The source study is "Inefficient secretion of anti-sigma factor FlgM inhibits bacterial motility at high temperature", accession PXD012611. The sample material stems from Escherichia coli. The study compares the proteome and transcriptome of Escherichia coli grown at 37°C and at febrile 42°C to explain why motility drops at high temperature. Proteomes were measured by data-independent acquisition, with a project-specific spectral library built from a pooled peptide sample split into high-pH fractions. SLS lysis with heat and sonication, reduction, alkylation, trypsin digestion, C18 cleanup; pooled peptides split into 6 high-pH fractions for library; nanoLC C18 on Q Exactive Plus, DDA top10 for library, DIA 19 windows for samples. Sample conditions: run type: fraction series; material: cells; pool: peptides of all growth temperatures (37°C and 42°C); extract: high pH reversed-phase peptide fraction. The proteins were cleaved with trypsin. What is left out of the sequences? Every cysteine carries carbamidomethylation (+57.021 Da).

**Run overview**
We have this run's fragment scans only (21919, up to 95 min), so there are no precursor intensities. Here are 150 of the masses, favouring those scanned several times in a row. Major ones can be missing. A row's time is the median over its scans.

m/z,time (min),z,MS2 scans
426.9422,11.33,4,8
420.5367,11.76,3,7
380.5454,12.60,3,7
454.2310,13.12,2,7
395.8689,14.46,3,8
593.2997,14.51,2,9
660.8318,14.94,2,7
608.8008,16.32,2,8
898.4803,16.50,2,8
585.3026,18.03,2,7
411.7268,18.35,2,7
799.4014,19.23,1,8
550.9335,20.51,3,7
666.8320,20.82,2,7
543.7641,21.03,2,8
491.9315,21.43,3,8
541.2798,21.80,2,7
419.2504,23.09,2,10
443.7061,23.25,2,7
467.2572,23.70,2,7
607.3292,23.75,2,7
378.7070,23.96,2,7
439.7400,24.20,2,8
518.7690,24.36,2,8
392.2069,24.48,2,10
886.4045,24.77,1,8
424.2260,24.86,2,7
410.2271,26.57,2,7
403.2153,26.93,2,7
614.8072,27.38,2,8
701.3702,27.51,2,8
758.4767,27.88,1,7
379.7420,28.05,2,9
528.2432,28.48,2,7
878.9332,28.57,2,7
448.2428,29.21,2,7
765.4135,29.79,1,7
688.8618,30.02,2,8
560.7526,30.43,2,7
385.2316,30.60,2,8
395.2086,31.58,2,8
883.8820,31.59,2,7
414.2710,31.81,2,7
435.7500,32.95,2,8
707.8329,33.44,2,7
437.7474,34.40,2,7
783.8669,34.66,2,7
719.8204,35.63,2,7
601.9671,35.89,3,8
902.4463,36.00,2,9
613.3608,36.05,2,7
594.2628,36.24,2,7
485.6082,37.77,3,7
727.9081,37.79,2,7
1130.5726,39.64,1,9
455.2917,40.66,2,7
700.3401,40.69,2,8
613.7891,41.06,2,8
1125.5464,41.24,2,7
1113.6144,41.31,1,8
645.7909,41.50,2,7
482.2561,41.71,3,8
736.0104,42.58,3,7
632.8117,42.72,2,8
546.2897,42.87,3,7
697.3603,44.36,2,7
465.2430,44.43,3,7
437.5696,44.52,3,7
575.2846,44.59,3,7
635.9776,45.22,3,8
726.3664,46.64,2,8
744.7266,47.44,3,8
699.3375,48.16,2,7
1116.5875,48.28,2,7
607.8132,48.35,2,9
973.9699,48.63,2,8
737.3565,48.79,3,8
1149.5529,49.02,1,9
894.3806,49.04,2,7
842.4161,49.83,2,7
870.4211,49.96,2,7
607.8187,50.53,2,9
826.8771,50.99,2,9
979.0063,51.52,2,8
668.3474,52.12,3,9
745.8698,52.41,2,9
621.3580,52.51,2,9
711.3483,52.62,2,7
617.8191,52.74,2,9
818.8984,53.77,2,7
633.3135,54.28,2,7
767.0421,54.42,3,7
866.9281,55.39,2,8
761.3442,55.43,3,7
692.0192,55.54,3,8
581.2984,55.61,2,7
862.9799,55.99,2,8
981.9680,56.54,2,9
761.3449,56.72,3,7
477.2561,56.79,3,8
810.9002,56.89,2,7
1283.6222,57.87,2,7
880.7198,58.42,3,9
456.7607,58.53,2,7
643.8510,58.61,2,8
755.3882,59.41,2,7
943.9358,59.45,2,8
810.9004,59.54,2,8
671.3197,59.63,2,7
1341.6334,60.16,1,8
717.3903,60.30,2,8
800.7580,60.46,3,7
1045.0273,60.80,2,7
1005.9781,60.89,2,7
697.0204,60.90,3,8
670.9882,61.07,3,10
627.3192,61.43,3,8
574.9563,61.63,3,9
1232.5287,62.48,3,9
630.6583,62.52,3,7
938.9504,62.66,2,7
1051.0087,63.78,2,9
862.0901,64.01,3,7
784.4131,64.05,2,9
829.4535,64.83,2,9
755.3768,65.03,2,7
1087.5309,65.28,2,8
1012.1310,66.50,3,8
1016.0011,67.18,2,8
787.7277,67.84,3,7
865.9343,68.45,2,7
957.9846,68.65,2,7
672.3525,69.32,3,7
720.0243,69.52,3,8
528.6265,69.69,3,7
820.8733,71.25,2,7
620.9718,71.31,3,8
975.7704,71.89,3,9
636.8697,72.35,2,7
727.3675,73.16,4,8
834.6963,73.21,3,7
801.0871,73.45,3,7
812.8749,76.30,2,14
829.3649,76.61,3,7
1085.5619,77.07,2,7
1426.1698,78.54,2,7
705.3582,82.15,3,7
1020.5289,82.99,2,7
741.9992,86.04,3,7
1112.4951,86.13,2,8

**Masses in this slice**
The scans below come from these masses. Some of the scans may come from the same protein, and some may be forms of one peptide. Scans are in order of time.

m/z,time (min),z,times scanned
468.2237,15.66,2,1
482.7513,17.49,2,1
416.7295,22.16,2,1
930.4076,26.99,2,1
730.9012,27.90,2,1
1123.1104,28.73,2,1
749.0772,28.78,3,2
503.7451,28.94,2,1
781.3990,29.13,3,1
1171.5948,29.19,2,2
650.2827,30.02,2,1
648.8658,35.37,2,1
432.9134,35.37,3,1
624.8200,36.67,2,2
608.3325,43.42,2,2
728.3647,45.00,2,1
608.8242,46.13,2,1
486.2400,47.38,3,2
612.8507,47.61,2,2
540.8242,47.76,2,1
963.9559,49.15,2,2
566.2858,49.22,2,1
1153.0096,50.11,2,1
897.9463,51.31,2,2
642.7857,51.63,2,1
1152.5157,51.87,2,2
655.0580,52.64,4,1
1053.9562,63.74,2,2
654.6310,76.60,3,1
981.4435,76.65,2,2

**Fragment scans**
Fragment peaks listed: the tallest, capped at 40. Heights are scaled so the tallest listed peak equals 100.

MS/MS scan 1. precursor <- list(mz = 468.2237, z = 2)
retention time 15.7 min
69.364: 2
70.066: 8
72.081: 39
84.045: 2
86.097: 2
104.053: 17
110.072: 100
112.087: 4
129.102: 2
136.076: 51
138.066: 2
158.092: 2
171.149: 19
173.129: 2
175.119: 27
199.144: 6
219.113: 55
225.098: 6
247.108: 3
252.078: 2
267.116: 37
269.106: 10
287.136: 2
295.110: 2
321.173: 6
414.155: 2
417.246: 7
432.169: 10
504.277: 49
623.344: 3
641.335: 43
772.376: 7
Possible peptides:
1. YMHSLER (prob. 99%)
Peaks accounted for:
69.364: 2 (?)
70.066: 8 (?)
72.081: 39 (?)
84.045: 2 (Imm-E-H2O)
86.097: 2 (Imm-L/I)
104.053: 17 (Imm-M)
110.072: 100 (Imm-H)
112.087: 4 (Imm-R-NH3)
129.102: 2 (?)
136.076: 51 (Imm-Y)
138.066: 2 (?)
158.092: 2 (y1-NH3)
171.149: 19 (?)
173.129: 2 (?)
175.119: 27 (y1)
199.144: 6 (?)
219.113: 55 (?)
225.098: 6 (HS internal)
247.108: 3 (?)
252.078: 2 (?)
267.116: 37 (a2)
269.106: 10 (MH internal)
287.136: 2 (y2-NH3)
295.110: 2 (b2)
321.173: 6 (y5^2)
414.155: 2 (b3-H2O)
417.246: 7 (y3)
432.169: 10 (b3)
504.277: 49 (y4)
623.344: 3 (?)
641.335: 43 (y5)
772.376: 7 (y6)

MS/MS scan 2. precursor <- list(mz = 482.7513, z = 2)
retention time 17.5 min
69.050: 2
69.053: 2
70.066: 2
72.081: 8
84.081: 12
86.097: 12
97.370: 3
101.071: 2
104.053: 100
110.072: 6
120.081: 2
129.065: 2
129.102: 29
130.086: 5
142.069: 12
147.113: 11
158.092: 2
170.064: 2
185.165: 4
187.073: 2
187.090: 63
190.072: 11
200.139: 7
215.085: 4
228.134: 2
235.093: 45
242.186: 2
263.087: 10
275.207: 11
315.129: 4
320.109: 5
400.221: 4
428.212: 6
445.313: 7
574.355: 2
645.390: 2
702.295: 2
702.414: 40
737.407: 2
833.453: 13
Possible peptides:
1. MMGAEGLKK (prob. 99%)
Peaks accounted for:
69.050: 2 (?)
69.053: 2 (?)
70.066: 2 (?)
72.081: 8 (?)
84.081: 12 (Imm-K-NH3)
86.097: 12 (Imm-L/I)
97.370: 3 (?)
101.071: 2 (GA-CO internal)
104.053: 100 (Imm-M)
110.072: 6 (?)
120.081: 2 (?)
129.065: 2 (GA internal)
129.102: 29 (y1-H2O)
130.086: 5 (y1-NH3)
142.069: 12 (?)
147.113: 11 (y1)
158.092: 2 (?)
170.064: 2 (?)
185.165: 4 (?)
187.073: 2 (EG internal)
187.090: 63 (?)
190.072: 11 (?)
200.139: 7 (?)
215.085: 4 (?)
228.134: 2 (?)
235.093: 45 (a2)
242.186: 2 (LK internal)
263.087: 10 (b2)
275.207: 11 (y2)
315.129: 4 (GAEG internal)
320.109: 5 (b3)
400.221: 4 (?)
428.212: 6 (?)
445.313: 7 (y4)
574.355: 2 (y5)
645.390: 2 (y6)
702.295: 2 (?)
702.414: 40 (y7)
737.407: 2 (?)
833.453: 13 (y8)

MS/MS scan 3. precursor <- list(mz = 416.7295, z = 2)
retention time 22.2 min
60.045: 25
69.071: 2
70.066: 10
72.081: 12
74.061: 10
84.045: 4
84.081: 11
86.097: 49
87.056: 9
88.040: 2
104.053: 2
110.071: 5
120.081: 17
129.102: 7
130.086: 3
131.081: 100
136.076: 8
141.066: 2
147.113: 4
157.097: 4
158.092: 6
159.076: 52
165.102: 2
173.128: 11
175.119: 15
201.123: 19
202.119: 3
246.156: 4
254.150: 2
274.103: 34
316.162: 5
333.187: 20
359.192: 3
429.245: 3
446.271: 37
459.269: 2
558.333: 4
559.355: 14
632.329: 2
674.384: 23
Possible peptides:
1. SADIISAR (prob. 99%)
Peaks accounted for:
60.045: 25 (a1)
69.071: 2 (?)
70.066: 10 (?)
72.081: 12 (?)
74.061: 10 (?)
84.045: 4 (?)
84.081: 11 (?)
86.097: 49 (Imm-L/I)
87.056: 9 (?)
88.040: 2 (Imm-D)
104.053: 2 (?)
110.071: 5 (?)
120.081: 17 (?)
129.102: 7 (?)
130.086: 3 (?)
131.081: 100 (a2)
136.076: 8 (?)
141.066: 2 (b2-H2O)
147.113: 4 (?)
157.097: 4 (?)
158.092: 6 (y1-NH3)
159.076: 52 (b2)
165.102: 2 (?)
173.128: 11 (IS-CO internal)
175.119: 15 (y1)
201.123: 19 (IS internal)
202.119: 3 (?)
246.156: 4 (y2)
254.150: 2 (?)
274.103: 34 (b3)
316.162: 5 (y3-NH3)
333.187: 20 (y3)
359.192: 3 (?)
429.245: 3 (y4-NH3)
446.271: 37 (y4)
459.269: 2 (?)
558.333: 4 (?)
559.355: 14 (y5)
632.329: 2 (?)
674.384: 23 (y6)

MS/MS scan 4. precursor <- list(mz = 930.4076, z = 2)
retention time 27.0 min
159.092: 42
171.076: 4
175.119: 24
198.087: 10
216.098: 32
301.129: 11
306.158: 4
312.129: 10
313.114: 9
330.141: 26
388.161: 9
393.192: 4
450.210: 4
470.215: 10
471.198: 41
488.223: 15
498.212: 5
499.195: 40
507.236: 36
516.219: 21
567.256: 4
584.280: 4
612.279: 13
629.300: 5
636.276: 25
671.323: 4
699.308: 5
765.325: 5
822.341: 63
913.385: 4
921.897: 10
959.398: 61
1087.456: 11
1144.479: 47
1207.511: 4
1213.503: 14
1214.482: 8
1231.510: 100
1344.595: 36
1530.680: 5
Possible peptides:
1. QSNWLSGQHGEEGGSMR (prob. 99%)
Peaks accounted for:
159.092: 42 (Imm-W)
171.076: 4 (?)
175.119: 24 (y1)
198.087: 10 (b2-H2O)
216.098: 32 (b2)
301.129: 11 (NW internal)
306.158: 4 (y2)
312.129: 10 (b3-H2O)
313.114: 9 (b3-NH3)
330.141: 26 (b3)
388.161: 9 (SNW internal)
393.192: 4 (y3)
450.210: 4 (y4)
470.215: 10 (?)
471.198: 41 (y9-H2O^2)
488.223: 15 (a4)
498.212: 5 (b4-H2O)
499.195: 40 (b4-NH3)
507.236: 36 (y5)
516.219: 21 (b4)
567.256: 4 (?)
584.280: 4 (?)
612.279: 13 (b5-NH3)
629.300: 5 (b5)
636.276: 25 (y6)
671.323: 4 (?)
699.308: 5 (b6-NH3)
765.325: 5 (y7)
822.341: 63 (y8)
913.385: 4 (?)
921.897: 10 (precursor-NH3^2)
959.398: 61 (y9)
1087.456: 11 (y10)
1144.479: 47 (y11)
1207.511: 4 (b11-NH3)
1213.503: 14 (y12-H2O)
1214.482: 8 (y12-NH3)
1231.510: 100 (y12)
1344.595: 36 (y13)
1530.680: 5 (y14)

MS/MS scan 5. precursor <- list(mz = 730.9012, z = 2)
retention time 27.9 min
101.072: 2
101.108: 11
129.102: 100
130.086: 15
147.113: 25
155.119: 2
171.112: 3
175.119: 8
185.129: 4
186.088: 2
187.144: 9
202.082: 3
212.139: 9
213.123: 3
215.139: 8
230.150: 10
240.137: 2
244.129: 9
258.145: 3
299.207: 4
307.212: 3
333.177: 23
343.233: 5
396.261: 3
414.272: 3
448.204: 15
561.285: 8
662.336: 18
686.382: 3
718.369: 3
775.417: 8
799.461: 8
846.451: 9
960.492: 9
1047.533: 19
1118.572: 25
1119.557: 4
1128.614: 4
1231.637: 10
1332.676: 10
Possible peptides:
1. KTAIKPWLM[+15.9949]DNK (prob. 80%)
2. KTIAKPWLM[+15.9949]DNK (prob. 5%)
Fragments explained for the first candidate:
101.072: 2 (?)
101.108: 11 (a1)
129.102: 100 (y1-H2O)
130.086: 15 (y1-NH3)
147.113: 25 (y1)
155.119: 2 (?)
171.112: 3 (?)
175.119: 8 (?)
185.129: 4 (?)
186.088: 2 (?)
187.144: 9 (?)
202.082: 3 (?)
212.139: 9 (b2-H2O)
213.123: 3 (b2-NH3)
215.139: 8 (?)
230.150: 10 (b2)
240.137: 2 (?)
244.129: 9 (y2-NH3)
258.145: 3 (?)
299.207: 4 (?)
307.212: 3 (?)
333.177: 23 (?)
343.233: 5 (?)
396.261: 3 (b4-H2O)
414.272: 3 (b4)
448.204: 15 (?)
561.285: 8 (?)
662.336: 18 (?)
686.382: 3 (?)
718.369: 3 (?)
775.417: 8 (?)
799.461: 8 (?)
846.451: 9 (?)
960.492: 9 (?)
1047.533: 19 (y8)
1118.572: 25 (?)
1119.557: 4 (?)
1128.614: 4 (?)
1231.637: 10 (y10)
1332.676: 10 (y11)

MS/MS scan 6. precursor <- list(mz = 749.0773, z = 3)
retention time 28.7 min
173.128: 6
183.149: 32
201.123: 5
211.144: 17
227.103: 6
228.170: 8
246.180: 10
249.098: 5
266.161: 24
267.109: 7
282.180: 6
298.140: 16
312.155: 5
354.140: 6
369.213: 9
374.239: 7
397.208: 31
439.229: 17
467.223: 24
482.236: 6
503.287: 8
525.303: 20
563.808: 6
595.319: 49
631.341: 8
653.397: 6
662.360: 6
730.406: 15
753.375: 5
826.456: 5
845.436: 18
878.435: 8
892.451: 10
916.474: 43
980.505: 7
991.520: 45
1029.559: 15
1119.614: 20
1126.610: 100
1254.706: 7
Possible peptides:
1. ISEHKPEAVKPLADVQEQVK (prob. 99%)
Peaks accounted for:
173.128: 6 (a2)
183.149: 32 (PL-CO internal)
201.123: 5 (b2)
211.144: 17 (PL internal)
227.103: 6 (PE internal)
228.170: 8 (y2-H2O)
246.180: 10 (y2)
249.098: 5 (EH-H2O internal)
266.161: 24 (HK internal)
267.109: 7 (EH internal)
282.180: 6 (PLA internal)
298.140: 16 (PEA internal)
312.155: 5 (b3-H2O)
354.140: 6 (SEH internal)
369.213: 9 (?)
374.239: 7 (y3)
397.208: 31 (PEAV internal)
439.229: 17 (a4)
467.223: 24 (b4)
482.236: 6 (SEHK internal)
503.287: 8 (y4)
525.303: 20 (PEAVK internal)
563.808: 6 (y10^2)
595.319: 49 (b5)
631.341: 8 (y5)
653.397: 6 (?)
662.360: 6 (?)
730.406: 15 (y6)
753.375: 5 (?)
826.456: 5 (?)
845.436: 18 (y7)
878.435: 8 (?)
892.451: 10 (b8)
916.474: 43 (y8)
980.505: 7 (?)
991.520: 45 (b9)
1029.559: 15 (y9)
1119.614: 20 (b10)
1126.610: 100 (y10)
1254.706: 7 (y11)

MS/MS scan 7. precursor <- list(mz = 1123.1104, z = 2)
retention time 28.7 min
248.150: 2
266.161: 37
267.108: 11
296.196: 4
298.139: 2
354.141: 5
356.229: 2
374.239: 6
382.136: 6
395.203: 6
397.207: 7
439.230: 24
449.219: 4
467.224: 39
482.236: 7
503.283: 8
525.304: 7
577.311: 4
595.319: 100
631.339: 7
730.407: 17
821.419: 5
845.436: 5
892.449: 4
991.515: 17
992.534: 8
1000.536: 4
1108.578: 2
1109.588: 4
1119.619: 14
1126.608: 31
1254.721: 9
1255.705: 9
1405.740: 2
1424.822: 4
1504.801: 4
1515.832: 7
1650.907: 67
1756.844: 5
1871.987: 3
The same neutral mass as scan 6, at another charge and at about the same time. Recurring here: that scan's b10, y3, y4, y5, y6, y7, y10 and y11.
Possible peptides:
1. ISEHKPEAVKPLADVQEQVK (prob. 99%)
Peaks accounted for:
248.150: 2 (?)
266.161: 37 (HK internal)
267.108: 11 (EH internal)
296.196: 4 (?)
298.139: 2 (PEA internal)
354.141: 5 (SEH internal)
356.229: 2 (y3-H2O)
374.239: 6 (y3)
382.136: 6 (?)
395.203: 6 (EHK internal)
397.207: 7 (PEAV internal)
439.230: 24 (a4)
449.219: 4 (b4-H2O)
467.224: 39 (b4)
482.236: 7 (SEHK internal)
503.283: 8 (y4)
525.304: 7 (PEAVK internal)
577.311: 4 (b5-H2O)
595.319: 100 (b5)
631.339: 7 (y5)
730.407: 17 (y6)
821.419: 5 (b7)
845.436: 5 (y7)
892.449: 4 (b8)
991.515: 17 (b9)
992.534: 8 (?)
1000.536: 4 (b18^2)
1108.578: 2 (?)
1109.588: 4 (y10-NH3)
1119.619: 14 (b10)
1126.608: 31 (y10)
1254.721: 9 (y11)
1255.705: 9 (?)
1405.740: 2 (?)
1424.822: 4 (y13)
1504.801: 4 (?)
1515.832: 7 (b14)
1650.907: 67 (y15)
1756.844: 5 (?)
1871.987: 3 (b17)

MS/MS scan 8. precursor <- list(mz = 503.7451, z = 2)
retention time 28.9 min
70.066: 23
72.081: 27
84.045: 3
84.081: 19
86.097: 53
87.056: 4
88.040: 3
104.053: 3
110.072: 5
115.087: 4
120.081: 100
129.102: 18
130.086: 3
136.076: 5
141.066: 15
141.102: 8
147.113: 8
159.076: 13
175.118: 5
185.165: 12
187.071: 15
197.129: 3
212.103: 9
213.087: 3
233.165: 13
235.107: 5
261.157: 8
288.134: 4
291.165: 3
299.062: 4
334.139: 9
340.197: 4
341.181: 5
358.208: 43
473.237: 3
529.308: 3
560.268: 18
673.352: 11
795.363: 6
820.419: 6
Possible peptides:
1. ADFLSDPNK (prob. 99%)
Peaks accounted for:
70.066: 23 (Imm-P)
72.081: 27 (?)
84.045: 3 (?)
84.081: 19 (Imm-K-NH3)
86.097: 53 (Imm-L/I)
87.056: 4 (Imm-N)
88.040: 3 (Imm-D)
104.053: 3 (?)
110.072: 5 (?)
115.087: 4 (?)
120.081: 100 (Imm-F)
129.102: 18 (y1-H2O)
130.086: 3 (y1-NH3)
136.076: 5 (?)
141.066: 15 (?)
141.102: 8 (?)
147.113: 8 (y1)
159.076: 13 (a2)
175.118: 5 (?)
185.165: 12 (?)
187.071: 15 (b2)
197.129: 3 (?)
212.103: 9 (PN internal)
213.087: 3 (DP internal)
233.165: 13 (?)
235.107: 5 (?)
261.157: 8 (y2)
288.134: 4 (?)
291.165: 3 (?)
299.062: 4 (?)
334.139: 9 (b3)
340.197: 4 (y3-H2O)
341.181: 5 (y3-NH3)
358.208: 43 (y3)
473.237: 3 (y4)
529.308: 3 (?)
560.268: 18 (y5)
673.352: 11 (y6)
795.363: 6 (?)
820.419: 6 (y7)

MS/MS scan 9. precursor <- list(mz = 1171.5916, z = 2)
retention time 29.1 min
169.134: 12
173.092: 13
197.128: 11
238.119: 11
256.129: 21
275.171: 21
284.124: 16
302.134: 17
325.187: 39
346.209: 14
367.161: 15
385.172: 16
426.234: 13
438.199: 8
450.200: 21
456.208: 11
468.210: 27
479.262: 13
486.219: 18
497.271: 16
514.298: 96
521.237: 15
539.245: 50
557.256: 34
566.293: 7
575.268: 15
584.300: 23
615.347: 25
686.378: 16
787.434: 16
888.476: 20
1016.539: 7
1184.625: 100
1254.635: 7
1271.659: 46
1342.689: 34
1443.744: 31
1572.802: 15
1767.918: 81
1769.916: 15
Possible peptides:
1. ETATTAPVQTASPAQTTATPAAGAK (prob. 99%)
Peaks accounted for:
169.134: 12 (PV-CO internal)
173.092: 13 (TA internal)
197.128: 11 (PV internal)
238.119: 11 (ASP-H2O internal)
256.129: 21 (ASP internal)
275.171: 21 (y3)
284.124: 16 (b3-H2O)
302.134: 17 (b3)
325.187: 39 (PVQ internal)
346.209: 14 (y4)
367.161: 15 (?)
385.172: 16 (b4-H2O)
426.234: 13 (PVQT internal)
438.199: 8 (?)
450.200: 21 (?)
456.208: 11 (?)
468.210: 27 (?)
479.262: 13 (?)
486.219: 18 (b5-H2O)
497.271: 16 (y6-NH3)
514.298: 96 (y6)
521.237: 15 (?)
539.245: 50 (?)
557.256: 34 (b6-H2O)
566.293: 7 (?)
575.268: 15 (b6)
584.300: 23 (y13-NH3^2)
615.347: 25 (y7)
686.378: 16 (y8)
787.434: 16 (y9)
888.476: 20 (y10)
1016.539: 7 (y11)
1184.625: 100 (y13)
1254.635: 7 (y14-NH3)
1271.659: 46 (y14)
1342.689: 34 (y15)
1443.744: 31 (y16)
1572.802: 15 (?)
1767.918: 81 (y19)
1769.916: 15 (?)

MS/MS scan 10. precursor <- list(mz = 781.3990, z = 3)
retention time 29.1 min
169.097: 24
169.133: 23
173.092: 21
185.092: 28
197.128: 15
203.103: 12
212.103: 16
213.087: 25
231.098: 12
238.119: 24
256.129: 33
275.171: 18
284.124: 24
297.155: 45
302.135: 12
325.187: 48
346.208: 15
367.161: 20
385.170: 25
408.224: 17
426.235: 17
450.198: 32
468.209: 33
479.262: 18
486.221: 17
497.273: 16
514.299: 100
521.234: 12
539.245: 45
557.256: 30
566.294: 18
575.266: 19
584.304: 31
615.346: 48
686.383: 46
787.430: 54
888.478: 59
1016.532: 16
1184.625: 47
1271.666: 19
Same neutral mass as scan 9, in a different charge state and at about the same time. Recurring here: scan 9's y6, y7, y8, y9, y10, y11, y13 and y14.
Possible peptides:
1. ETATTAPVQTASPAQTTATPAAGAK (prob. 99%)
Peaks accounted for:
169.097: 24 (AP internal)
169.133: 23 (PV-CO internal)
173.092: 21 (TA internal)
185.092: 28 (SP internal)
197.128: 15 (PV internal)
203.103: 12 (a2)
212.103: 16 (?)
213.087: 25 (b2-H2O)
231.098: 12 (b2)
238.119: 24 (ASP-H2O internal)
256.129: 33 (ASP internal)
275.171: 18 (y3)
284.124: 24 (b3-H2O)
297.155: 45 (PAQ internal)
302.135: 12 (b3)
325.187: 48 (PVQ internal)
346.208: 15 (y4)
367.161: 20 (?)
385.170: 25 (b4-H2O)
408.224: 17 (?)
426.235: 17 (PVQT internal)
450.198: 32 (?)
468.209: 33 (?)
479.262: 18 (?)
486.221: 17 (b5-H2O)
497.273: 16 (y6-NH3)
514.299: 100 (y6)
521.234: 12 (?)
539.245: 45 (?)
557.256: 30 (b6-H2O)
566.294: 18 (?)
575.266: 19 (b6)
584.304: 31 (y13-NH3^2)
615.346: 48 (y7)
686.383: 46 (y8)
787.430: 54 (y9)
888.478: 59 (y10)
1016.532: 16 (y11)
1184.625: 47 (y13)
1271.666: 19 (y14)

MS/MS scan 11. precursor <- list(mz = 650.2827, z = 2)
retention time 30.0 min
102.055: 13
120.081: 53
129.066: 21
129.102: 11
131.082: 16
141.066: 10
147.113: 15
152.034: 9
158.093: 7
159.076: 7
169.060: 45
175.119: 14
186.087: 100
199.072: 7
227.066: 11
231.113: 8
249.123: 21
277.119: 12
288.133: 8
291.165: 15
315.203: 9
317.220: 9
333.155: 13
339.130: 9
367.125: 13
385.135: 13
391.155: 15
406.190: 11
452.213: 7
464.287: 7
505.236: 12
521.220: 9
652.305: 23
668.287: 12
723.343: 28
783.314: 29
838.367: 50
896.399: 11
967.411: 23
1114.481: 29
Possible peptides:
1. GQFEN[+0.9840]AFNSER (prob. 99%)
Peaks accounted for:
102.055: 13 (Imm-E)
120.081: 53 (Imm-F)
129.066: 21 (?)
129.102: 11 (?)
131.082: 16 (?)
141.066: 10 (?)
147.113: 15 (?)
152.034: 9 (?)
158.093: 7 (a2)
159.076: 7 (?)
169.060: 45 (b2-NH3)
175.119: 14 (y1)
186.087: 100 (b2)
199.072: 7 (?)
227.066: 11 (?)
231.113: 8 (?)
249.123: 21 (FE-CO internal)
277.119: 12 (FE internal)
288.133: 8 (?)
291.165: 15 (?)
315.203: 9 (?)
317.220: 9 (?)
333.155: 13 (b3)
339.130: 9 (?)
367.125: 13 (?)
385.135: 13 (?)
391.155: 15 (?)
406.190: 11 (?)
452.213: 7 (?)
464.287: 7 (?)
505.236: 12 (y4)
521.220: 9 (?)
652.305: 23 (y5)
668.287: 12 (?)
723.343: 28 (y6)
783.314: 29 (?)
838.367: 50 (y7)
896.399: 11 (?)
967.411: 23 (y8)
1114.481: 29 (y9)

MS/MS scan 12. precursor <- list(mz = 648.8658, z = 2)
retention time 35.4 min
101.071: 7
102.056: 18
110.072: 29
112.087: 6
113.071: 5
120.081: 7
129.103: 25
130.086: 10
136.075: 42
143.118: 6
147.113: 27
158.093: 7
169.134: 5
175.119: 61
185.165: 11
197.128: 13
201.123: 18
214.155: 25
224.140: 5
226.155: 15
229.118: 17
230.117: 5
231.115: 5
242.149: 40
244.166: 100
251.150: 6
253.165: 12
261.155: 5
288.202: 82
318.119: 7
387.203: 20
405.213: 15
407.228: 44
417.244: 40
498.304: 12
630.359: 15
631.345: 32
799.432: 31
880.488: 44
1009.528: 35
Possible peptides:
1. EVLRPVADELR (prob. 99%)
Peaks accounted for:
101.071: 7 (?)
102.056: 18 (a1)
110.072: 29 (?)
112.087: 6 (Imm-R-NH3)
113.071: 5 (?)
120.081: 7 (?)
129.103: 25 (?)
130.086: 10 (?)
136.075: 42 (?)
143.118: 6 (?)
147.113: 27 (?)
158.093: 7 (y1-NH3)
169.134: 5 (PV-CO internal)
175.119: 61 (y1)
185.165: 11 (?)
197.128: 13 (PV internal)
201.123: 18 (a2)
214.155: 25 (?)
224.140: 5 (?)
226.155: 15 (?)
229.118: 17 (b2)
230.117: 5 (?)
231.115: 5 (?)
242.149: 40 (?)
244.166: 100 (?)
251.150: 6 (?)
253.165: 12 (?)
261.155: 5 (?)
288.202: 82 (y2)
318.119: 7 (?)
387.203: 20 (?)
405.213: 15 (?)
407.228: 44 (?)
417.244: 40 (y3)
498.304: 12 (b4)
630.359: 15 (?)
631.345: 32 (?)
799.432: 31 (y7)
880.488: 44 (b8)
1009.528: 35 (b9)

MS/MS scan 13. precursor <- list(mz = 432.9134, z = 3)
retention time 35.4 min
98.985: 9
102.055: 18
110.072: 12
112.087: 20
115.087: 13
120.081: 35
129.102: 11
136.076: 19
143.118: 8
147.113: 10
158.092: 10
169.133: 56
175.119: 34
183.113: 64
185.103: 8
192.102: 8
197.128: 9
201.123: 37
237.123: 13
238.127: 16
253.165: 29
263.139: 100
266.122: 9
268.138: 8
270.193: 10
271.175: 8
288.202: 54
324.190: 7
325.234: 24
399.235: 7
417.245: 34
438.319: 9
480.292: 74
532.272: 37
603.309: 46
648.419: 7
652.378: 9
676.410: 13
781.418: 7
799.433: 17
Same neutral mass as scan 12, at another charge and at about the same time. Recurring here: that scan's y1, y2, y3 and y7.
Possible peptides:
1. EVLRPVADELR (prob. 99%)
Peaks accounted for:
98.985: 9 (?)
102.055: 18 (a1)
110.072: 12 (?)
112.087: 20 (Imm-R-NH3)
115.087: 13 (?)
120.081: 35 (?)
129.102: 11 (?)
136.076: 19 (?)
143.118: 8 (?)
147.113: 10 (?)
158.092: 10 (y1-NH3)
169.133: 56 (PV-CO internal)
175.119: 34 (y1)
183.113: 64 (?)
185.103: 8 (?)
192.102: 8 (?)
197.128: 9 (PV internal)
201.123: 37 (a2)
237.123: 13 (?)
238.127: 16 (?)
253.165: 29 (?)
263.139: 100 (?)
266.122: 9 (?)
268.138: 8 (?)
270.193: 10 (y2-H2O)
271.175: 8 (y2-NH3)
288.202: 54 (y2)
324.190: 7 (b3-H2O)
325.234: 24 (?)
399.235: 7 (y3-H2O)
417.245: 34 (y3)
438.319: 9 (?)
480.292: 74 (b4-H2O)
532.272: 37 (y4)
603.309: 46 (y5)
648.419: 7 (?)
652.378: 9 (?)
676.410: 13 (b6-H2O)
781.418: 7 (y7-H2O)
799.433: 17 (y7)

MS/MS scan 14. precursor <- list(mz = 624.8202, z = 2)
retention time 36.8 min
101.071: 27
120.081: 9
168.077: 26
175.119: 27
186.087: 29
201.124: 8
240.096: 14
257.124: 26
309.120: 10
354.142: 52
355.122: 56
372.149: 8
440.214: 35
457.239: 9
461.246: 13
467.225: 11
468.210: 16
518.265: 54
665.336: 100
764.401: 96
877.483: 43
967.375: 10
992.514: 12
Possible peptides:
1. QGADIVFGSAQR (prob. 99%)
Peaks accounted for:
101.071: 27 (a1)
120.081: 9 (Imm-F)
168.077: 26 (b2-H2O)
175.119: 27 (y1)
186.087: 29 (b2)
201.124: 8 (?)
240.096: 14 (b3-NH3)
257.124: 26 (b3)
309.120: 10 (?)
354.142: 52 (b4-H2O)
355.122: 56 (b4-NH3)
372.149: 8 (b4)
440.214: 35 (?)
457.239: 9 (?)
461.246: 13 (y4)
467.225: 11 (b5-H2O)
468.210: 16 (b5-NH3)
518.265: 54 (y5)
665.336: 100 (y6)
764.401: 96 (y7)
877.483: 43 (y8)
967.375: 10 (?)
992.514: 12 (y9)

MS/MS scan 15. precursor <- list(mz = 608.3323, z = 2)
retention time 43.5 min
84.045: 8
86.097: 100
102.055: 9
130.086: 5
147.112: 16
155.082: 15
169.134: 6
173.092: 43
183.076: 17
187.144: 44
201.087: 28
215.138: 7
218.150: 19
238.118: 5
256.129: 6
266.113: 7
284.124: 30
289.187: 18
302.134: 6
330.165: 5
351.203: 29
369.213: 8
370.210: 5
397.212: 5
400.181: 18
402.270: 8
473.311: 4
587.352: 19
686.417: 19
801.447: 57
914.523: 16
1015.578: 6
Possible peptides:
1. EATIDVNALAAK (prob. 99%)
Peaks accounted for:
84.045: 8 (Imm-E-H2O)
86.097: 100 (Imm-L/I)
102.055: 9 (a1)
130.086: 5 (y1-NH3)
147.112: 16 (y1)
155.082: 15 (?)
169.134: 6 (?)
173.092: 43 (a2)
183.076: 17 (b2-H2O)
187.144: 44 (TI-CO internal)
201.087: 28 (b2)
215.138: 7 (TI internal)
218.150: 19 (y2)
238.118: 5 (?)
256.129: 6 (?)
266.113: 7 (?)
284.124: 30 (b3-H2O)
289.187: 18 (y3)
302.134: 6 (b3)
330.165: 5 (TID internal)
351.203: 29 (?)
369.213: 8 (?)
370.210: 5 (NALA internal)
397.212: 5 (b4-H2O)
400.181: 18 (DVNA internal)
402.270: 8 (y4)
473.311: 4 (y5)
587.352: 19 (y6)
686.417: 19 (y7)
801.447: 57 (y8)
914.523: 16 (y9)
1015.578: 6 (y10)

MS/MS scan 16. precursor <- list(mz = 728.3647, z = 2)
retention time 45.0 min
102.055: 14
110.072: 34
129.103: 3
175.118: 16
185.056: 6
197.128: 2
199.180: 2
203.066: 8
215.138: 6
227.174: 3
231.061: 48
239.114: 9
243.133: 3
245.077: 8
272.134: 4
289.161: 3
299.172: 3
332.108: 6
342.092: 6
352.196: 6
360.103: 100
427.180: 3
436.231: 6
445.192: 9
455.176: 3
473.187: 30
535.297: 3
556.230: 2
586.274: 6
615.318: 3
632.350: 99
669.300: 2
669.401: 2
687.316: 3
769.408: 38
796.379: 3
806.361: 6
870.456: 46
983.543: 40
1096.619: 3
Possible peptides:
1. DDEILTHPVFNR (prob. 99%)
Peaks accounted for:
102.055: 14 (Imm-E)
110.072: 34 (Imm-H)
129.103: 3 (?)
175.118: 16 (y1)
185.056: 6 (?)
197.128: 2 (PV internal)
199.180: 2 (IL-CO internal)
203.066: 8 (a2)
215.138: 6 (LT internal)
227.174: 3 (IL internal)
231.061: 48 (b2)
239.114: 9 (TH internal)
243.133: 3 (EI internal)
245.077: 8 (DE internal)
272.134: 4 (y2-NH3)
289.161: 3 (y2)
299.172: 3 (?)
332.108: 6 (a3)
342.092: 6 (b3-H2O)
352.196: 6 (LTH internal)
360.103: 100 (b3)
427.180: 3 (?)
436.231: 6 (y3)
445.192: 9 (a4)
455.176: 3 (b4-H2O)
473.187: 30 (b4)
535.297: 3 (y4)
556.230: 2 (?)
586.274: 6 (b5)
615.318: 3 (y5-NH3)
632.350: 99 (y5)
669.300: 2 (?)
669.401: 2 (?)
687.316: 3 (b6)
769.408: 38 (y6)
796.379: 3 (?)
806.361: 6 (b7-H2O)
870.456: 46 (y7)
983.543: 40 (y8)
1096.619: 3 (y9)

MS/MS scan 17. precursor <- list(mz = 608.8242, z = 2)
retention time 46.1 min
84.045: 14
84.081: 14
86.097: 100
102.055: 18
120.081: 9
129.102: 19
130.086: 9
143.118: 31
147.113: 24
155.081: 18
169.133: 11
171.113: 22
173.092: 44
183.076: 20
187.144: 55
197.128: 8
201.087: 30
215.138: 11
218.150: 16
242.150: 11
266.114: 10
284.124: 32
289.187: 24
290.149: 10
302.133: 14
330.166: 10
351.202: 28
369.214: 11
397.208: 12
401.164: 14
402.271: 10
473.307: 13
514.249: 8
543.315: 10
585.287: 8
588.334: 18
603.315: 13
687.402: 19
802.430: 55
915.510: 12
Compared with scan 15, the neutral mass is about 0.98 Da heavier. Shared peaks include that scan's b2, b3, y1, y2, y3, y4 and y5. Moved by the same mass: scan 15's y6 to 588.334, y7 to 687.402, y8 to 802.430, y9 to 915.510.
Possible peptides:
1. EATIDVN[+0.9840]ALAAK (prob. 99%)
Peaks accounted for:
84.045: 14 (Imm-E-H2O)
84.081: 14 (Imm-K-NH3)
86.097: 100 (Imm-L/I)
102.055: 18 (a1)
120.081: 9 (?)
129.102: 19 (y1-H2O)
130.086: 9 (y1-NH3)
143.118: 31 (?)
147.113: 24 (y1)
155.081: 18 (?)
169.133: 11 (?)
171.113: 22 (?)
173.092: 44 (a2)
183.076: 20 (b2-H2O)
187.144: 55 (TI-CO internal)
197.128: 8 (TI-H2O internal)
201.087: 30 (b2)
215.138: 11 (TI internal)
218.150: 16 (y2)
242.150: 11 (?)
266.114: 10 (?)
284.124: 32 (b3-H2O)
289.187: 24 (y3)
290.149: 10 (?)
302.133: 14 (b3)
330.166: 10 (TID internal)
351.202: 28 (?)
369.214: 11 (?)
397.208: 12 (b4-H2O)
401.164: 14 (DVN[+0.9840]A internal)
402.271: 10 (y4)
473.307: 13 (y5)
514.249: 8 (?)
543.315: 10 (?)
585.287: 8 (?)
588.334: 18 (y6)
603.315: 13 (?)
687.402: 19 (y7)
802.430: 55 (y8)
915.510: 12 (y9)

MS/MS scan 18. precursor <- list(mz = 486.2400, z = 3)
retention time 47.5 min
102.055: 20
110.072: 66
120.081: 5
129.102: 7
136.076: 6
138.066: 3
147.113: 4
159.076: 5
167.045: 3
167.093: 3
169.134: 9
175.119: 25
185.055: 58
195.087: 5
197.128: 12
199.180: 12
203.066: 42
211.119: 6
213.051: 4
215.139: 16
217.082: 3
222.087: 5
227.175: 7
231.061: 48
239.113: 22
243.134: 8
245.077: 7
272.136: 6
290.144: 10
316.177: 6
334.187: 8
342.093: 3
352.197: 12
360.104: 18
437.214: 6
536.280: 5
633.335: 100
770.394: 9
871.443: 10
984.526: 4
Relative to scan 16, this peptide measures about 0.98 Da heavier. Shared peaks include scan 16's b2, b3 and y1. Shifted by that mass: scan 16's y2 to 290.144, y3 to 437.214, y4 to 536.280, y5 to 633.335, y6 to 770.394.
Possible peptides:
1. DDEILTHPVFN[+0.9840]R (prob. 98%)
Peaks accounted for:
102.055: 20 (Imm-E)
110.072: 66 (Imm-H)
120.081: 5 (Imm-F)
129.102: 7 (?)
136.076: 6 (?)
138.066: 3 (?)
147.113: 4 (?)
159.076: 5 (?)
167.045: 3 (?)
167.093: 3 (?)
169.134: 9 (PV-CO internal)
175.119: 25 (y1)
185.055: 58 (?)
195.087: 5 (?)
197.128: 12 (PV internal)
199.180: 12 (IL-CO internal)
203.066: 42 (a2)
211.119: 6 (TH-CO internal)
213.051: 4 (b2-H2O)
215.139: 16 (LT internal)
217.082: 3 (DE-CO internal)
222.087: 5 (?)
227.175: 7 (IL internal)
231.061: 48 (b2)
239.113: 22 (TH internal)
243.134: 8 (EI internal)
245.077: 7 (DE internal)
272.136: 6 (y2-H2O)
290.144: 10 (y2)
316.177: 6 (?)
334.187: 8 (HPV internal)
342.093: 3 (b3-H2O)
352.197: 12 (LTH internal)
360.104: 18 (b3)
437.214: 6 (y3)
536.280: 5 (y4)
633.335: 100 (y5)
770.394: 9 (y6)
871.443: 10 (y7)
984.526: 4 (y8)

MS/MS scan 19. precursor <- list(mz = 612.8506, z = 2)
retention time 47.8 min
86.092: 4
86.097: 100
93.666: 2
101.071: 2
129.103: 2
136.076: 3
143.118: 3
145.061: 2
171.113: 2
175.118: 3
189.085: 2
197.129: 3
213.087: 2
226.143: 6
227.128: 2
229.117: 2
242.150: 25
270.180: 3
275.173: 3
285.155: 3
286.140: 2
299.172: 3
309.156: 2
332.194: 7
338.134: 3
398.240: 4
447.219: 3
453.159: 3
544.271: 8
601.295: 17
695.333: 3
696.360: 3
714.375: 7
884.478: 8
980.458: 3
Possible peptides: not identified

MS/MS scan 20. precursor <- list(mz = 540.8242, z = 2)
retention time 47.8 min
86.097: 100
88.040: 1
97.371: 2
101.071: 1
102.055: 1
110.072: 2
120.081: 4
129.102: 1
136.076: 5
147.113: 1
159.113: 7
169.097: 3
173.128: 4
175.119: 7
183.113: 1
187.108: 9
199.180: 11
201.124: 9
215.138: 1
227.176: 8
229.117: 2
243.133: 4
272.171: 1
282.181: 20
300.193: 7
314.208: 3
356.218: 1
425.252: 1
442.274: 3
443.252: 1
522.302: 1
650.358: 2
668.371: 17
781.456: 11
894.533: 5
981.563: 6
Possible peptides:
1. VSLIEPGPIR (prob. 99%)
Peaks accounted for:
86.097: 100 (Imm-L/I)
88.040: 1 (?)
97.371: 2 (?)
101.071: 1 (?)
102.055: 1 (Imm-E)
110.072: 2 (?)
120.081: 4 (?)
129.102: 1 (?)
136.076: 5 (?)
147.113: 1 (?)
159.113: 7 (a2)
169.097: 3 (b2-H2O)
173.128: 4 (SL-CO internal)
175.119: 7 (y1)
183.113: 1 (SL-H2O internal)
187.108: 9 (b2)
199.180: 11 (LI-CO internal)
201.124: 9 (SL internal)
215.138: 1 (IE-CO internal)
227.176: 8 (LI internal)
229.117: 2 (?)
243.133: 4 (IE internal)
272.171: 1 (?)
282.181: 20 (b3-H2O)
300.193: 7 (b3)
314.208: 3 (SLI internal)
356.218: 1 (LIE internal)
425.252: 1 (y4-NH3)
442.274: 3 (y4)
443.252: 1 (SLIE internal)
522.302: 1 (y5-NH3)
650.358: 2 (y6-H2O)
668.371: 17 (y6)
781.456: 11 (y7)
894.533: 5 (y8)
981.563: 6 (y9)

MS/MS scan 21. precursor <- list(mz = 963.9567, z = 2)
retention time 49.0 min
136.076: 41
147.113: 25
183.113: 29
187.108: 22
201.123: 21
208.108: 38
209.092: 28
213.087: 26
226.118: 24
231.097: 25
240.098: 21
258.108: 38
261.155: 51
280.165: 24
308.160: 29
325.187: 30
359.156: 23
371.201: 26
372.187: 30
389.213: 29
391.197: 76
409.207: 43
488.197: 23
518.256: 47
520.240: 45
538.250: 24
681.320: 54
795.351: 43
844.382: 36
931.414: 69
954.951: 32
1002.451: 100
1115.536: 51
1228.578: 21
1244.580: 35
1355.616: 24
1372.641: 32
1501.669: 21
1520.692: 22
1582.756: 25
Possible peptides:
1. QPVTEQEIASYYEQNK (prob. 99%)
Peaks accounted for:
136.076: 41 (Imm-Y)
147.113: 25 (y1)
183.113: 29 (VT-H2O internal)
187.108: 22 (?)
201.123: 21 (VT internal)
208.108: 38 (b2-H2O)
209.092: 28 (b2-NH3)
213.087: 26 (TE-H2O internal)
226.118: 24 (b2)
231.097: 25 (TE internal)
240.098: 21 (EQ-H2O internal)
258.108: 38 (EQ internal)
261.155: 51 (y2)
280.165: 24 (?)
308.160: 29 (b3-NH3)
325.187: 30 (b3)
359.156: 23 (TEQ internal)
371.201: 26 (y3-H2O)
372.187: 30 (y3-NH3)
389.213: 29 (y3)
391.197: 76 (?)
409.207: 43 (b4-NH3)
488.197: 23 (TEQE internal)
518.256: 47 (y4)
520.240: 45 (?)
538.250: 24 (b5-NH3)
681.320: 54 (y5)
795.351: 43 (b7-NH3)
844.382: 36 (y6)
931.414: 69 (y7)
954.951: 32 (precursor-H2O^2)
1002.451: 100 (y8)
1115.536: 51 (y9)
1228.578: 21 (b11-H2O)
1244.580: 35 (y10)
1355.616: 24 (y11-NH3)
1372.641: 32 (y11)
1501.669: 21 (y12)
1520.692: 22 (b13-H2O)
1582.756: 25 (?)

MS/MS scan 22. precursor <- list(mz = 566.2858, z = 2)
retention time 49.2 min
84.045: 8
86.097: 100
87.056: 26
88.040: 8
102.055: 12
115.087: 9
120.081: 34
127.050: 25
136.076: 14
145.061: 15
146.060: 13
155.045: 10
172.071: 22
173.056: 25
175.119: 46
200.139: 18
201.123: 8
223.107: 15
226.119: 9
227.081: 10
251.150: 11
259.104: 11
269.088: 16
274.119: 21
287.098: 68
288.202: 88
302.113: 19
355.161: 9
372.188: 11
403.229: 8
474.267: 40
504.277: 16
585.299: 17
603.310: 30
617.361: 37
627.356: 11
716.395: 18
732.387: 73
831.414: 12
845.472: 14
Possible peptides:
1. N[+0.9840]GNIDLTDLR (prob. 75%)
2. NGN[+0.9840]IDLTDLR (prob. 25%)
Fragments explained for the first candidate:
84.045: 8 (?)
86.097: 100 (Imm-L/I)
87.056: 26 (Imm-N)
88.040: 8 (a1)
102.055: 12 (?)
115.087: 9 (?)
120.081: 34 (?)
127.050: 25 (?)
136.076: 14 (?)
145.061: 15 (a2)
146.060: 13 (?)
155.045: 10 (b2-H2O)
172.071: 22 (GN internal)
173.056: 25 (b2)
175.119: 46 (y1)
200.139: 18 (?)
201.123: 8 (?)
223.107: 15 (?)
226.119: 9 (?)
227.081: 10 (?)
251.150: 11 (?)
259.104: 11 (a3)
269.088: 16 (b3-H2O)
274.119: 21 (?)
287.098: 68 (b3)
288.202: 88 (y2)
302.113: 19 (?)
355.161: 9 (?)
372.188: 11 (?)
403.229: 8 (y3)
474.267: 40 (?)
504.277: 16 (y4)
585.299: 17 (?)
603.310: 30 (?)
617.361: 37 (y5)
627.356: 11 (?)
716.395: 18 (?)
732.387: 73 (y6)
831.414: 12 (?)
845.472: 14 (y7)

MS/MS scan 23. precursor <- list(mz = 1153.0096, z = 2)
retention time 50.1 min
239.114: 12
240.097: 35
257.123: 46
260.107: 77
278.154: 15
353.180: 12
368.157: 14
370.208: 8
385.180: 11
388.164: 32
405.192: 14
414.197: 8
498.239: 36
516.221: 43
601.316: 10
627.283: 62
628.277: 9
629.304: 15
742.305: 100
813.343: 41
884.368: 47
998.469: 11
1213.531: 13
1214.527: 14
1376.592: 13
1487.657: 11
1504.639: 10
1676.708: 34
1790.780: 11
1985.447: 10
Possible peptides:
1. MQQQLGDQYSELAAN[+0.9840]EGYMK (prob. 99%)
Peaks accounted for:
239.114: 12 (?)
240.097: 35 (?)
257.123: 46 (QQ internal)
260.107: 77 (b2)
278.154: 15 (y2)
353.180: 12 (?)
368.157: 14 (?)
370.208: 8 (QQL internal)
385.180: 11 (QQQ internal)
388.164: 32 (b3)
405.192: 14 (?)
414.197: 8 (QLGD internal)
498.239: 36 (y4)
516.221: 43 (b4)
601.316: 10 (?)
627.283: 62 (y5)
628.277: 9 (?)
629.304: 15 (b5)
742.305: 100 (y6)
813.343: 41 (y7)
884.368: 47 (y8)
998.469: 11 (?)
1213.531: 13 (y11)
1214.527: 14 (y11+i)
1376.592: 13 (y12)
1487.657: 11 (y13-NH3)
1504.639: 10 (y13)
1676.708: 34 (y15)
1790.780: 11 (b16-NH3)
1985.447: 10 (?)

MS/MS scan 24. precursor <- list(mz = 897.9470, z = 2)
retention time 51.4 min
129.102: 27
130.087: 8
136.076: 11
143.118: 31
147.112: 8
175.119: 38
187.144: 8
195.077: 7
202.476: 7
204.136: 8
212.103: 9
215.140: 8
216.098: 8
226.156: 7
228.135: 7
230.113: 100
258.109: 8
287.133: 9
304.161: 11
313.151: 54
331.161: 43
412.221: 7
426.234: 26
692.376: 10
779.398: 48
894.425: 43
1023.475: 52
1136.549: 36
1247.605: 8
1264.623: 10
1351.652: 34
Possible peptides:
1. TQTLSQLEN[+0.9840]SGAFIER (prob. 99%)
Peaks accounted for:
129.102: 27 (?)
130.087: 8 (?)
136.076: 11 (?)
143.118: 31 (?)
147.112: 8 (?)
175.119: 38 (y1)
187.144: 8 (TL-CO internal)
195.077: 7 (?)
202.476: 7 (?)
204.136: 8 (?)
212.103: 9 (b2-H2O)
215.140: 8 (TL internal)
216.098: 8 (SQ internal)
226.156: 7 (?)
228.135: 7 (?)
230.113: 100 (b2)
258.109: 8 (?)
287.133: 9 (y2-NH3)
304.161: 11 (y2)
313.151: 54 (b3-H2O)
331.161: 43 (b3)
412.221: 7 (?)
426.234: 26 (b4-H2O)
692.376: 10 (y6)
779.398: 48 (y7)
894.425: 43 (y8)
1023.475: 52 (y9)
1136.549: 36 (y10)
1247.605: 8 (y11-NH3)
1264.623: 10 (y11)
1351.652: 34 (y12)

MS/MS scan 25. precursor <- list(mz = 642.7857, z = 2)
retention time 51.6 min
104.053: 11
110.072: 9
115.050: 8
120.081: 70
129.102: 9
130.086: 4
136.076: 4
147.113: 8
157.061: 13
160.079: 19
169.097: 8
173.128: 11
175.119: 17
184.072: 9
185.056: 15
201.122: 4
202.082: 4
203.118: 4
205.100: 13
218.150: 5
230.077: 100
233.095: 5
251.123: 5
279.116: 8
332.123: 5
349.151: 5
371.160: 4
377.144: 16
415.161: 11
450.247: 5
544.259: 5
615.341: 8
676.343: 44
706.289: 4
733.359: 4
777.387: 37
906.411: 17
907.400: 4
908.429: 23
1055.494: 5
Possible peptides:
1. NN[+0.9840]FMTPEQFR (prob. 75%)
2. N[+0.9840]NFMTPEQFR (prob. 20%)
Fragments explained for the first candidate:
104.053: 11 (Imm-M)
110.072: 9 (?)
115.050: 8 (?)
120.081: 70 (Imm-F)
129.102: 9 (?)
130.086: 4 (?)
136.076: 4 (?)
147.113: 8 (?)
157.061: 13 (?)
160.079: 19 (?)
169.097: 8 (?)
173.128: 11 (?)
175.119: 17 (y1)
184.072: 9 (?)
185.056: 15 (?)
201.122: 4 (?)
202.082: 4 (a2)
203.118: 4 (?)
205.100: 13 (MT-CO internal)
218.150: 5 (?)
230.077: 100 (b2)
233.095: 5 (MT internal)
251.123: 5 (FM-CO internal)
279.116: 8 (FM internal)
332.123: 5 (?)
349.151: 5 (a3)
371.160: 4 (?)
377.144: 16 (b3)
415.161: 11 (?)
450.247: 5 (y3)
544.259: 5 (?)
615.341: 8 (?)
676.343: 44 (y5)
706.289: 4 (b6)
733.359: 4 (?)
777.387: 37 (y6)
906.411: 17 (?)
907.400: 4 (?)
908.429: 23 (y7)
1055.494: 5 (y8)

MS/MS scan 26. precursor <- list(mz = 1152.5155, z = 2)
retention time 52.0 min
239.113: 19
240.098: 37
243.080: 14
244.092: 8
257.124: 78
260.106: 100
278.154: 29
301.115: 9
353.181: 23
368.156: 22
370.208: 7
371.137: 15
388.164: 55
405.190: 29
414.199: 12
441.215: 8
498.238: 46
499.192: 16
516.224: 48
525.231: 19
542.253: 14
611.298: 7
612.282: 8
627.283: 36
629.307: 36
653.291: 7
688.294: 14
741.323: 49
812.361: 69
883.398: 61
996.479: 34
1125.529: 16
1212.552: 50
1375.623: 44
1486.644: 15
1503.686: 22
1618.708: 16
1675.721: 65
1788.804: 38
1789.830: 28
Compared with scan 23, the neutral mass is about 0.99 Da lighter. The peaks in common include scan 23's b2, b3, b4, b5, y2, y4 and y5. Moved by the same mass: that scan's y6 to 741.323, y7 to 812.361, y8 to 883.398, y11 to 1212.552, y12 to 1375.623.
Possible peptides:
1. MQQQLGDQYSELAANEGYMK (prob. 99%)
Peaks accounted for:
239.113: 19 (?)
240.098: 37 (?)
243.080: 14 (b2-NH3)
244.092: 8 (DQ internal)
257.124: 78 (QQ internal)
260.106: 100 (b2)
278.154: 29 (y2)
301.115: 9 (GDQ internal)
353.181: 23 (?)
368.156: 22 (?)
370.208: 7 (QQL internal)
371.137: 15 (b3-NH3)
388.164: 55 (b3)
405.190: 29 (?)
414.199: 12 (QLGD internal)
441.215: 8 (y3)
498.238: 46 (y4)
499.192: 16 (b4-NH3)
516.224: 48 (b4)
525.231: 19 (?)
542.253: 14 (?)
611.298: 7 (b5-H2O)
612.282: 8 (b5-NH3)
627.283: 36 (y5)
629.307: 36 (b5)
653.291: 7 (?)
688.294: 14 (?)
741.323: 49 (y6)
812.361: 69 (y7)
883.398: 61 (y8)
996.479: 34 (y9)
1125.529: 16 (y10)
1212.552: 50 (y11)
1375.623: 44 (y12)
1486.644: 15 (y13-NH3)
1503.686: 22 (y13)
1618.708: 16 (y14)
1675.721: 65 (y15)
1788.804: 38 (y16)
1789.830: 28 (?)

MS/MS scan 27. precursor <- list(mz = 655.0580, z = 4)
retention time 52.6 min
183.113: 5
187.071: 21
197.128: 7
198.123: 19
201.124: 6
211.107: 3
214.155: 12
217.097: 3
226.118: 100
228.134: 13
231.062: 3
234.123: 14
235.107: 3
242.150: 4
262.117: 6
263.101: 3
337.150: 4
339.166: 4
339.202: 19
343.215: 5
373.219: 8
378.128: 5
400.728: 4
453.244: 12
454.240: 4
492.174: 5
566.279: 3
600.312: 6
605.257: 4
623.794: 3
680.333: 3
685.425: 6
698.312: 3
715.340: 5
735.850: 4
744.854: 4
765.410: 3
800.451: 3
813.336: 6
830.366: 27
Possible peptides:
1. GEPQINFDDIELDDTDDRRPTR (prob. 90%)
Peaks accounted for:
183.113: 5 (?)
187.071: 21 (b2)
197.128: 7 (?)
198.123: 19 (?)
201.124: 6 (?)
211.107: 3 (?)
214.155: 12 (?)
217.097: 3 (?)
226.118: 100 (?)
228.134: 13 (?)
231.062: 3 (?)
234.123: 14 (?)
235.107: 3 (?)
242.150: 4 (?)
262.117: 6 (?)
263.101: 3 (?)
337.150: 4 (?)
339.166: 4 (?)
339.202: 19 (?)
343.215: 5 (y5^2)
373.219: 8 (y3)
378.128: 5 (?)
400.728: 4 (y6^2)
453.244: 12 (?)
454.240: 4 (?)
492.174: 5 (?)
566.279: 3 (y9^2)
600.312: 6 (?)
605.257: 4 (?)
623.794: 3 (y10^2)
680.333: 3 (y11^2)
685.425: 6 (y5)
698.312: 3 (?)
715.340: 5 (?)
735.850: 4 (y12-H2O^2)
744.854: 4 (y12^2)
765.410: 3 (?)
800.451: 3 (y6)
813.336: 6 (?)
830.366: 27 (?)

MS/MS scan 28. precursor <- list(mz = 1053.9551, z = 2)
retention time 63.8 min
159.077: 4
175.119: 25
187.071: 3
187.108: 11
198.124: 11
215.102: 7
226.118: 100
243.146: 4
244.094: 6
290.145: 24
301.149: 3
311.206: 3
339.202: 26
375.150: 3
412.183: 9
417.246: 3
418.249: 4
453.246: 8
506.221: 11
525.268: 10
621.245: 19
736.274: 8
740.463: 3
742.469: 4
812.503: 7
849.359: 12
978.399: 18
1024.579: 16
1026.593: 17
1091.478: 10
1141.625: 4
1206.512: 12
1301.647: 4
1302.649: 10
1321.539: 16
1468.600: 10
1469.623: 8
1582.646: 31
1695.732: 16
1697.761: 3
Relative to scan 27, this peptide measures about 510.31 Da lighter. The peaks in common include that scan's b2. Shifted by that mass: scan 27's y5 to 175.119 (y1 here), y6 to 290.145 (y2 here).
Possible peptides:
1. GEPQINFDDIELDDTDDR (prob. 99%)
Peaks accounted for:
159.077: 4 (a2)
175.119: 25 (y1)
187.071: 3 (b2)
187.108: 11 (?)
198.124: 11 (PQ-CO internal)
215.102: 7 (?)
226.118: 100 (PQ internal)
243.146: 4 (?)
244.094: 6 (?)
290.145: 24 (y2)
301.149: 3 (?)
311.206: 3 (?)
339.202: 26 (PQI internal)
375.150: 3 (?)
412.183: 9 (b4)
417.246: 3 (?)
418.249: 4 (?)
453.246: 8 (PQIN internal)
506.221: 11 (y4)
525.268: 10 (b5)
621.245: 19 (y5)
736.274: 8 (y6)
740.463: 3 (?)
742.469: 4 (?)
812.503: 7 (?)
849.359: 12 (y7)
978.399: 18 (y8)
1024.579: 16 (?)
1026.593: 17 (?)
1091.478: 10 (y9)
1141.625: 4 (?)
1206.512: 12 (y10)
1301.647: 4 (?)
1302.649: 10 (?)
1321.539: 16 (y11)
1468.600: 10 (y12)
1469.623: 8 (?)
1582.646: 31 (y13)
1695.732: 16 (y14)
1697.761: 3 (?)

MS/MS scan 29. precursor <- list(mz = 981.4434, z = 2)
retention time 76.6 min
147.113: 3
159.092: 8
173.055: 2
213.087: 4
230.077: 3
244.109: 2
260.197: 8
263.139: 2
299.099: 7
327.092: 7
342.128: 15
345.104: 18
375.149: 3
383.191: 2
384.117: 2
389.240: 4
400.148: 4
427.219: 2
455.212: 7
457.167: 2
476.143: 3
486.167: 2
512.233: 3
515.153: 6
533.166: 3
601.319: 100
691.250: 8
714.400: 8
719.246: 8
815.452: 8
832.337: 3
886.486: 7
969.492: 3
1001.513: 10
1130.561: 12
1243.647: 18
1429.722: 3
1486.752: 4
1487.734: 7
Possible peptides:
1. N[+0.9840]GGDMGWLEDATIPDELK (prob. 99%)
Peaks accounted for:
147.113: 3 (y1)
159.092: 8 (Imm-W)
173.055: 2 (b2)
213.087: 4 (PD internal)
230.077: 3 (b3)
244.109: 2 (GW internal)
260.197: 8 (y2)
263.139: 2 (?)
299.099: 7 (?)
327.092: 7 (b4-H2O)
342.128: 15 (PDE internal)
345.104: 18 (b4)
375.149: 3 (MGW internal)
383.191: 2 (?)
384.117: 2 (?)
389.240: 4 (y3)
400.148: 4 (?)
427.219: 2 (TIPD internal)
455.212: 7 (IPDE internal)
457.167: 2 (?)
476.143: 3 (b5)
486.167: 2 (?)
512.233: 3 (?)
515.153: 6 (b6-H2O)
533.166: 3 (b6)
601.319: 100 (y5)
691.250: 8 (a7)
714.400: 8 (y6)
719.246: 8 (b7)
815.452: 8 (y7)
832.337: 3 (b8)
886.486: 7 (y8)
969.492: 3 (?)
1001.513: 10 (y9)
1130.561: 12 (y10)
1243.647: 18 (y11)
1429.722: 3 (y12)
1486.752: 4 (y13)
1487.734: 7 (?)

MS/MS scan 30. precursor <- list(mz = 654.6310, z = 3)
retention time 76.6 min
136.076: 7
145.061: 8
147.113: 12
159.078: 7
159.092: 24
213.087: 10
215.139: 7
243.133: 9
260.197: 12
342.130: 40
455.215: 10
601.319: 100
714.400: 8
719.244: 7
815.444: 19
The same neutral mass as scan 29, at another charge and at about the same time. The peaks in common include that scan's b7, y1, y2, y5, y6 and y7.
Possible peptides:
1. N[+0.9840]GGDMGWLEDATIPDELK (prob. 90%)
Peaks accounted for:
136.076: 7 (?)
145.061: 8 (a2)
147.113: 12 (y1)
159.078: 7 (?)
159.092: 24 (Imm-W)
213.087: 10 (PD internal)
215.139: 7 (TI internal)
243.133: 9 (LE internal)
260.197: 12 (y2)
342.130: 40 (PDE internal)
455.215: 10 (IPDE internal)
601.319: 100 (y5)
714.400: 8 (y6)
719.244: 7 (b7)
815.444: 19 (y7)

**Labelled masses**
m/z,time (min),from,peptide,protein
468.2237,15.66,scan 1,YMHSLER,gcvP
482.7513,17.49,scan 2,MMGAEGLKK,gcvP
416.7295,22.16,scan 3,SADIISAR,ppiD
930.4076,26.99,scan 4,QSNWLSGQHGEEGGSMR,yjeI
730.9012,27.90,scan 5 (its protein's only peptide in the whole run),KTAIKPWLM[+15.9949]DNK (uncertain),"mutM, if the peptide is right (rests on one peptide)"
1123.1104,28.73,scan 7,ISEHKPEAVKPLADVQEQVK,ppiD
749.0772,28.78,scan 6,ISEHKPEAVKPLADVQEQVK,ppiD
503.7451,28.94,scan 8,ADFLSDPNK,katE
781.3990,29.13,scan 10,ETATTAPVQTASPAQTTATPAAGAK,damX
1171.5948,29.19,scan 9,ETATTAPVQTASPAQTTATPAAGAK,damX
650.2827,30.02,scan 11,GQFEN[+0.9840]AFNSER,ppiD
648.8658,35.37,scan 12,EVLRPVADELR,gppA
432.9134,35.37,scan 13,EVLRPVADELR,gppA
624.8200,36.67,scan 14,QGADIVFGSAQR,gcvP
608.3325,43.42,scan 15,EATIDVNALAAK,ppiD
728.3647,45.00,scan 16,DDEILTHPVFNR,gcvP
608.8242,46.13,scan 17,EATIDVN[+0.9840]ALAAK,ppiD
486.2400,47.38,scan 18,DDEILTHPVFN[+0.9840]R,gcvP
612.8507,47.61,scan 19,unlabelled,-
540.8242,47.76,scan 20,VSLIEPGPIR,ybbO
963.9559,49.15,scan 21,QPVTEQEIASYYEQNK,ppiD
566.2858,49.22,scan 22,N[+0.9840]GNIDLTDLR (site uncertain),gcvP
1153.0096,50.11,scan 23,MQQQLGDQYSELAAN[+0.9840]EGYMK,ppiD
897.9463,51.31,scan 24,TQTLSQLEN[+0.9840]SGAFIER,gcvP
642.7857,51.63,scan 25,NN[+0.9840]FMTPEQFR (site uncertain),ppiD
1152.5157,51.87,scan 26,MQQQLGDQYSELAANEGYMK,ppiD
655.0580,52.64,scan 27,GEPQINFDDIELDDTDDRRPTR,damX
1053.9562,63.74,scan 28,GEPQINFDDIELDDTDDR,damX
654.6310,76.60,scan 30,N[+0.9840]GGDMGWLEDATIPDELK,ppiD
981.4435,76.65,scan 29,N[+0.9840]GGDMGWLEDATIPDELK,ppiD

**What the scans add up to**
- Scans 1, 2, 14, 16, 18, 22 and 24: 6 peptides of Glycine dehydrogenase (decarboxylating) (gcvP, Q8XD33). These scans cover residues 2-17, 261-272, 470-481, 491-497, 627-636 and 772-780 of its 957 residues.
- Scans 3, 6, 7, 11, 15, 17, 21, 23, 25, 26, 29 and 30: 8 peptides of Periplasmic chaperone PpiD (ppiD, P0ADY1). These scans cover residues 53-63, 66-85, 195-232, 303-328 and 468-487 of its 623 residues.
- Scans 9, 10, 27 and 28: 3 peptides of Cell division protein DamX (damX, P11557). These scans cover residues 35-56 and 308-332 of its 428 residues.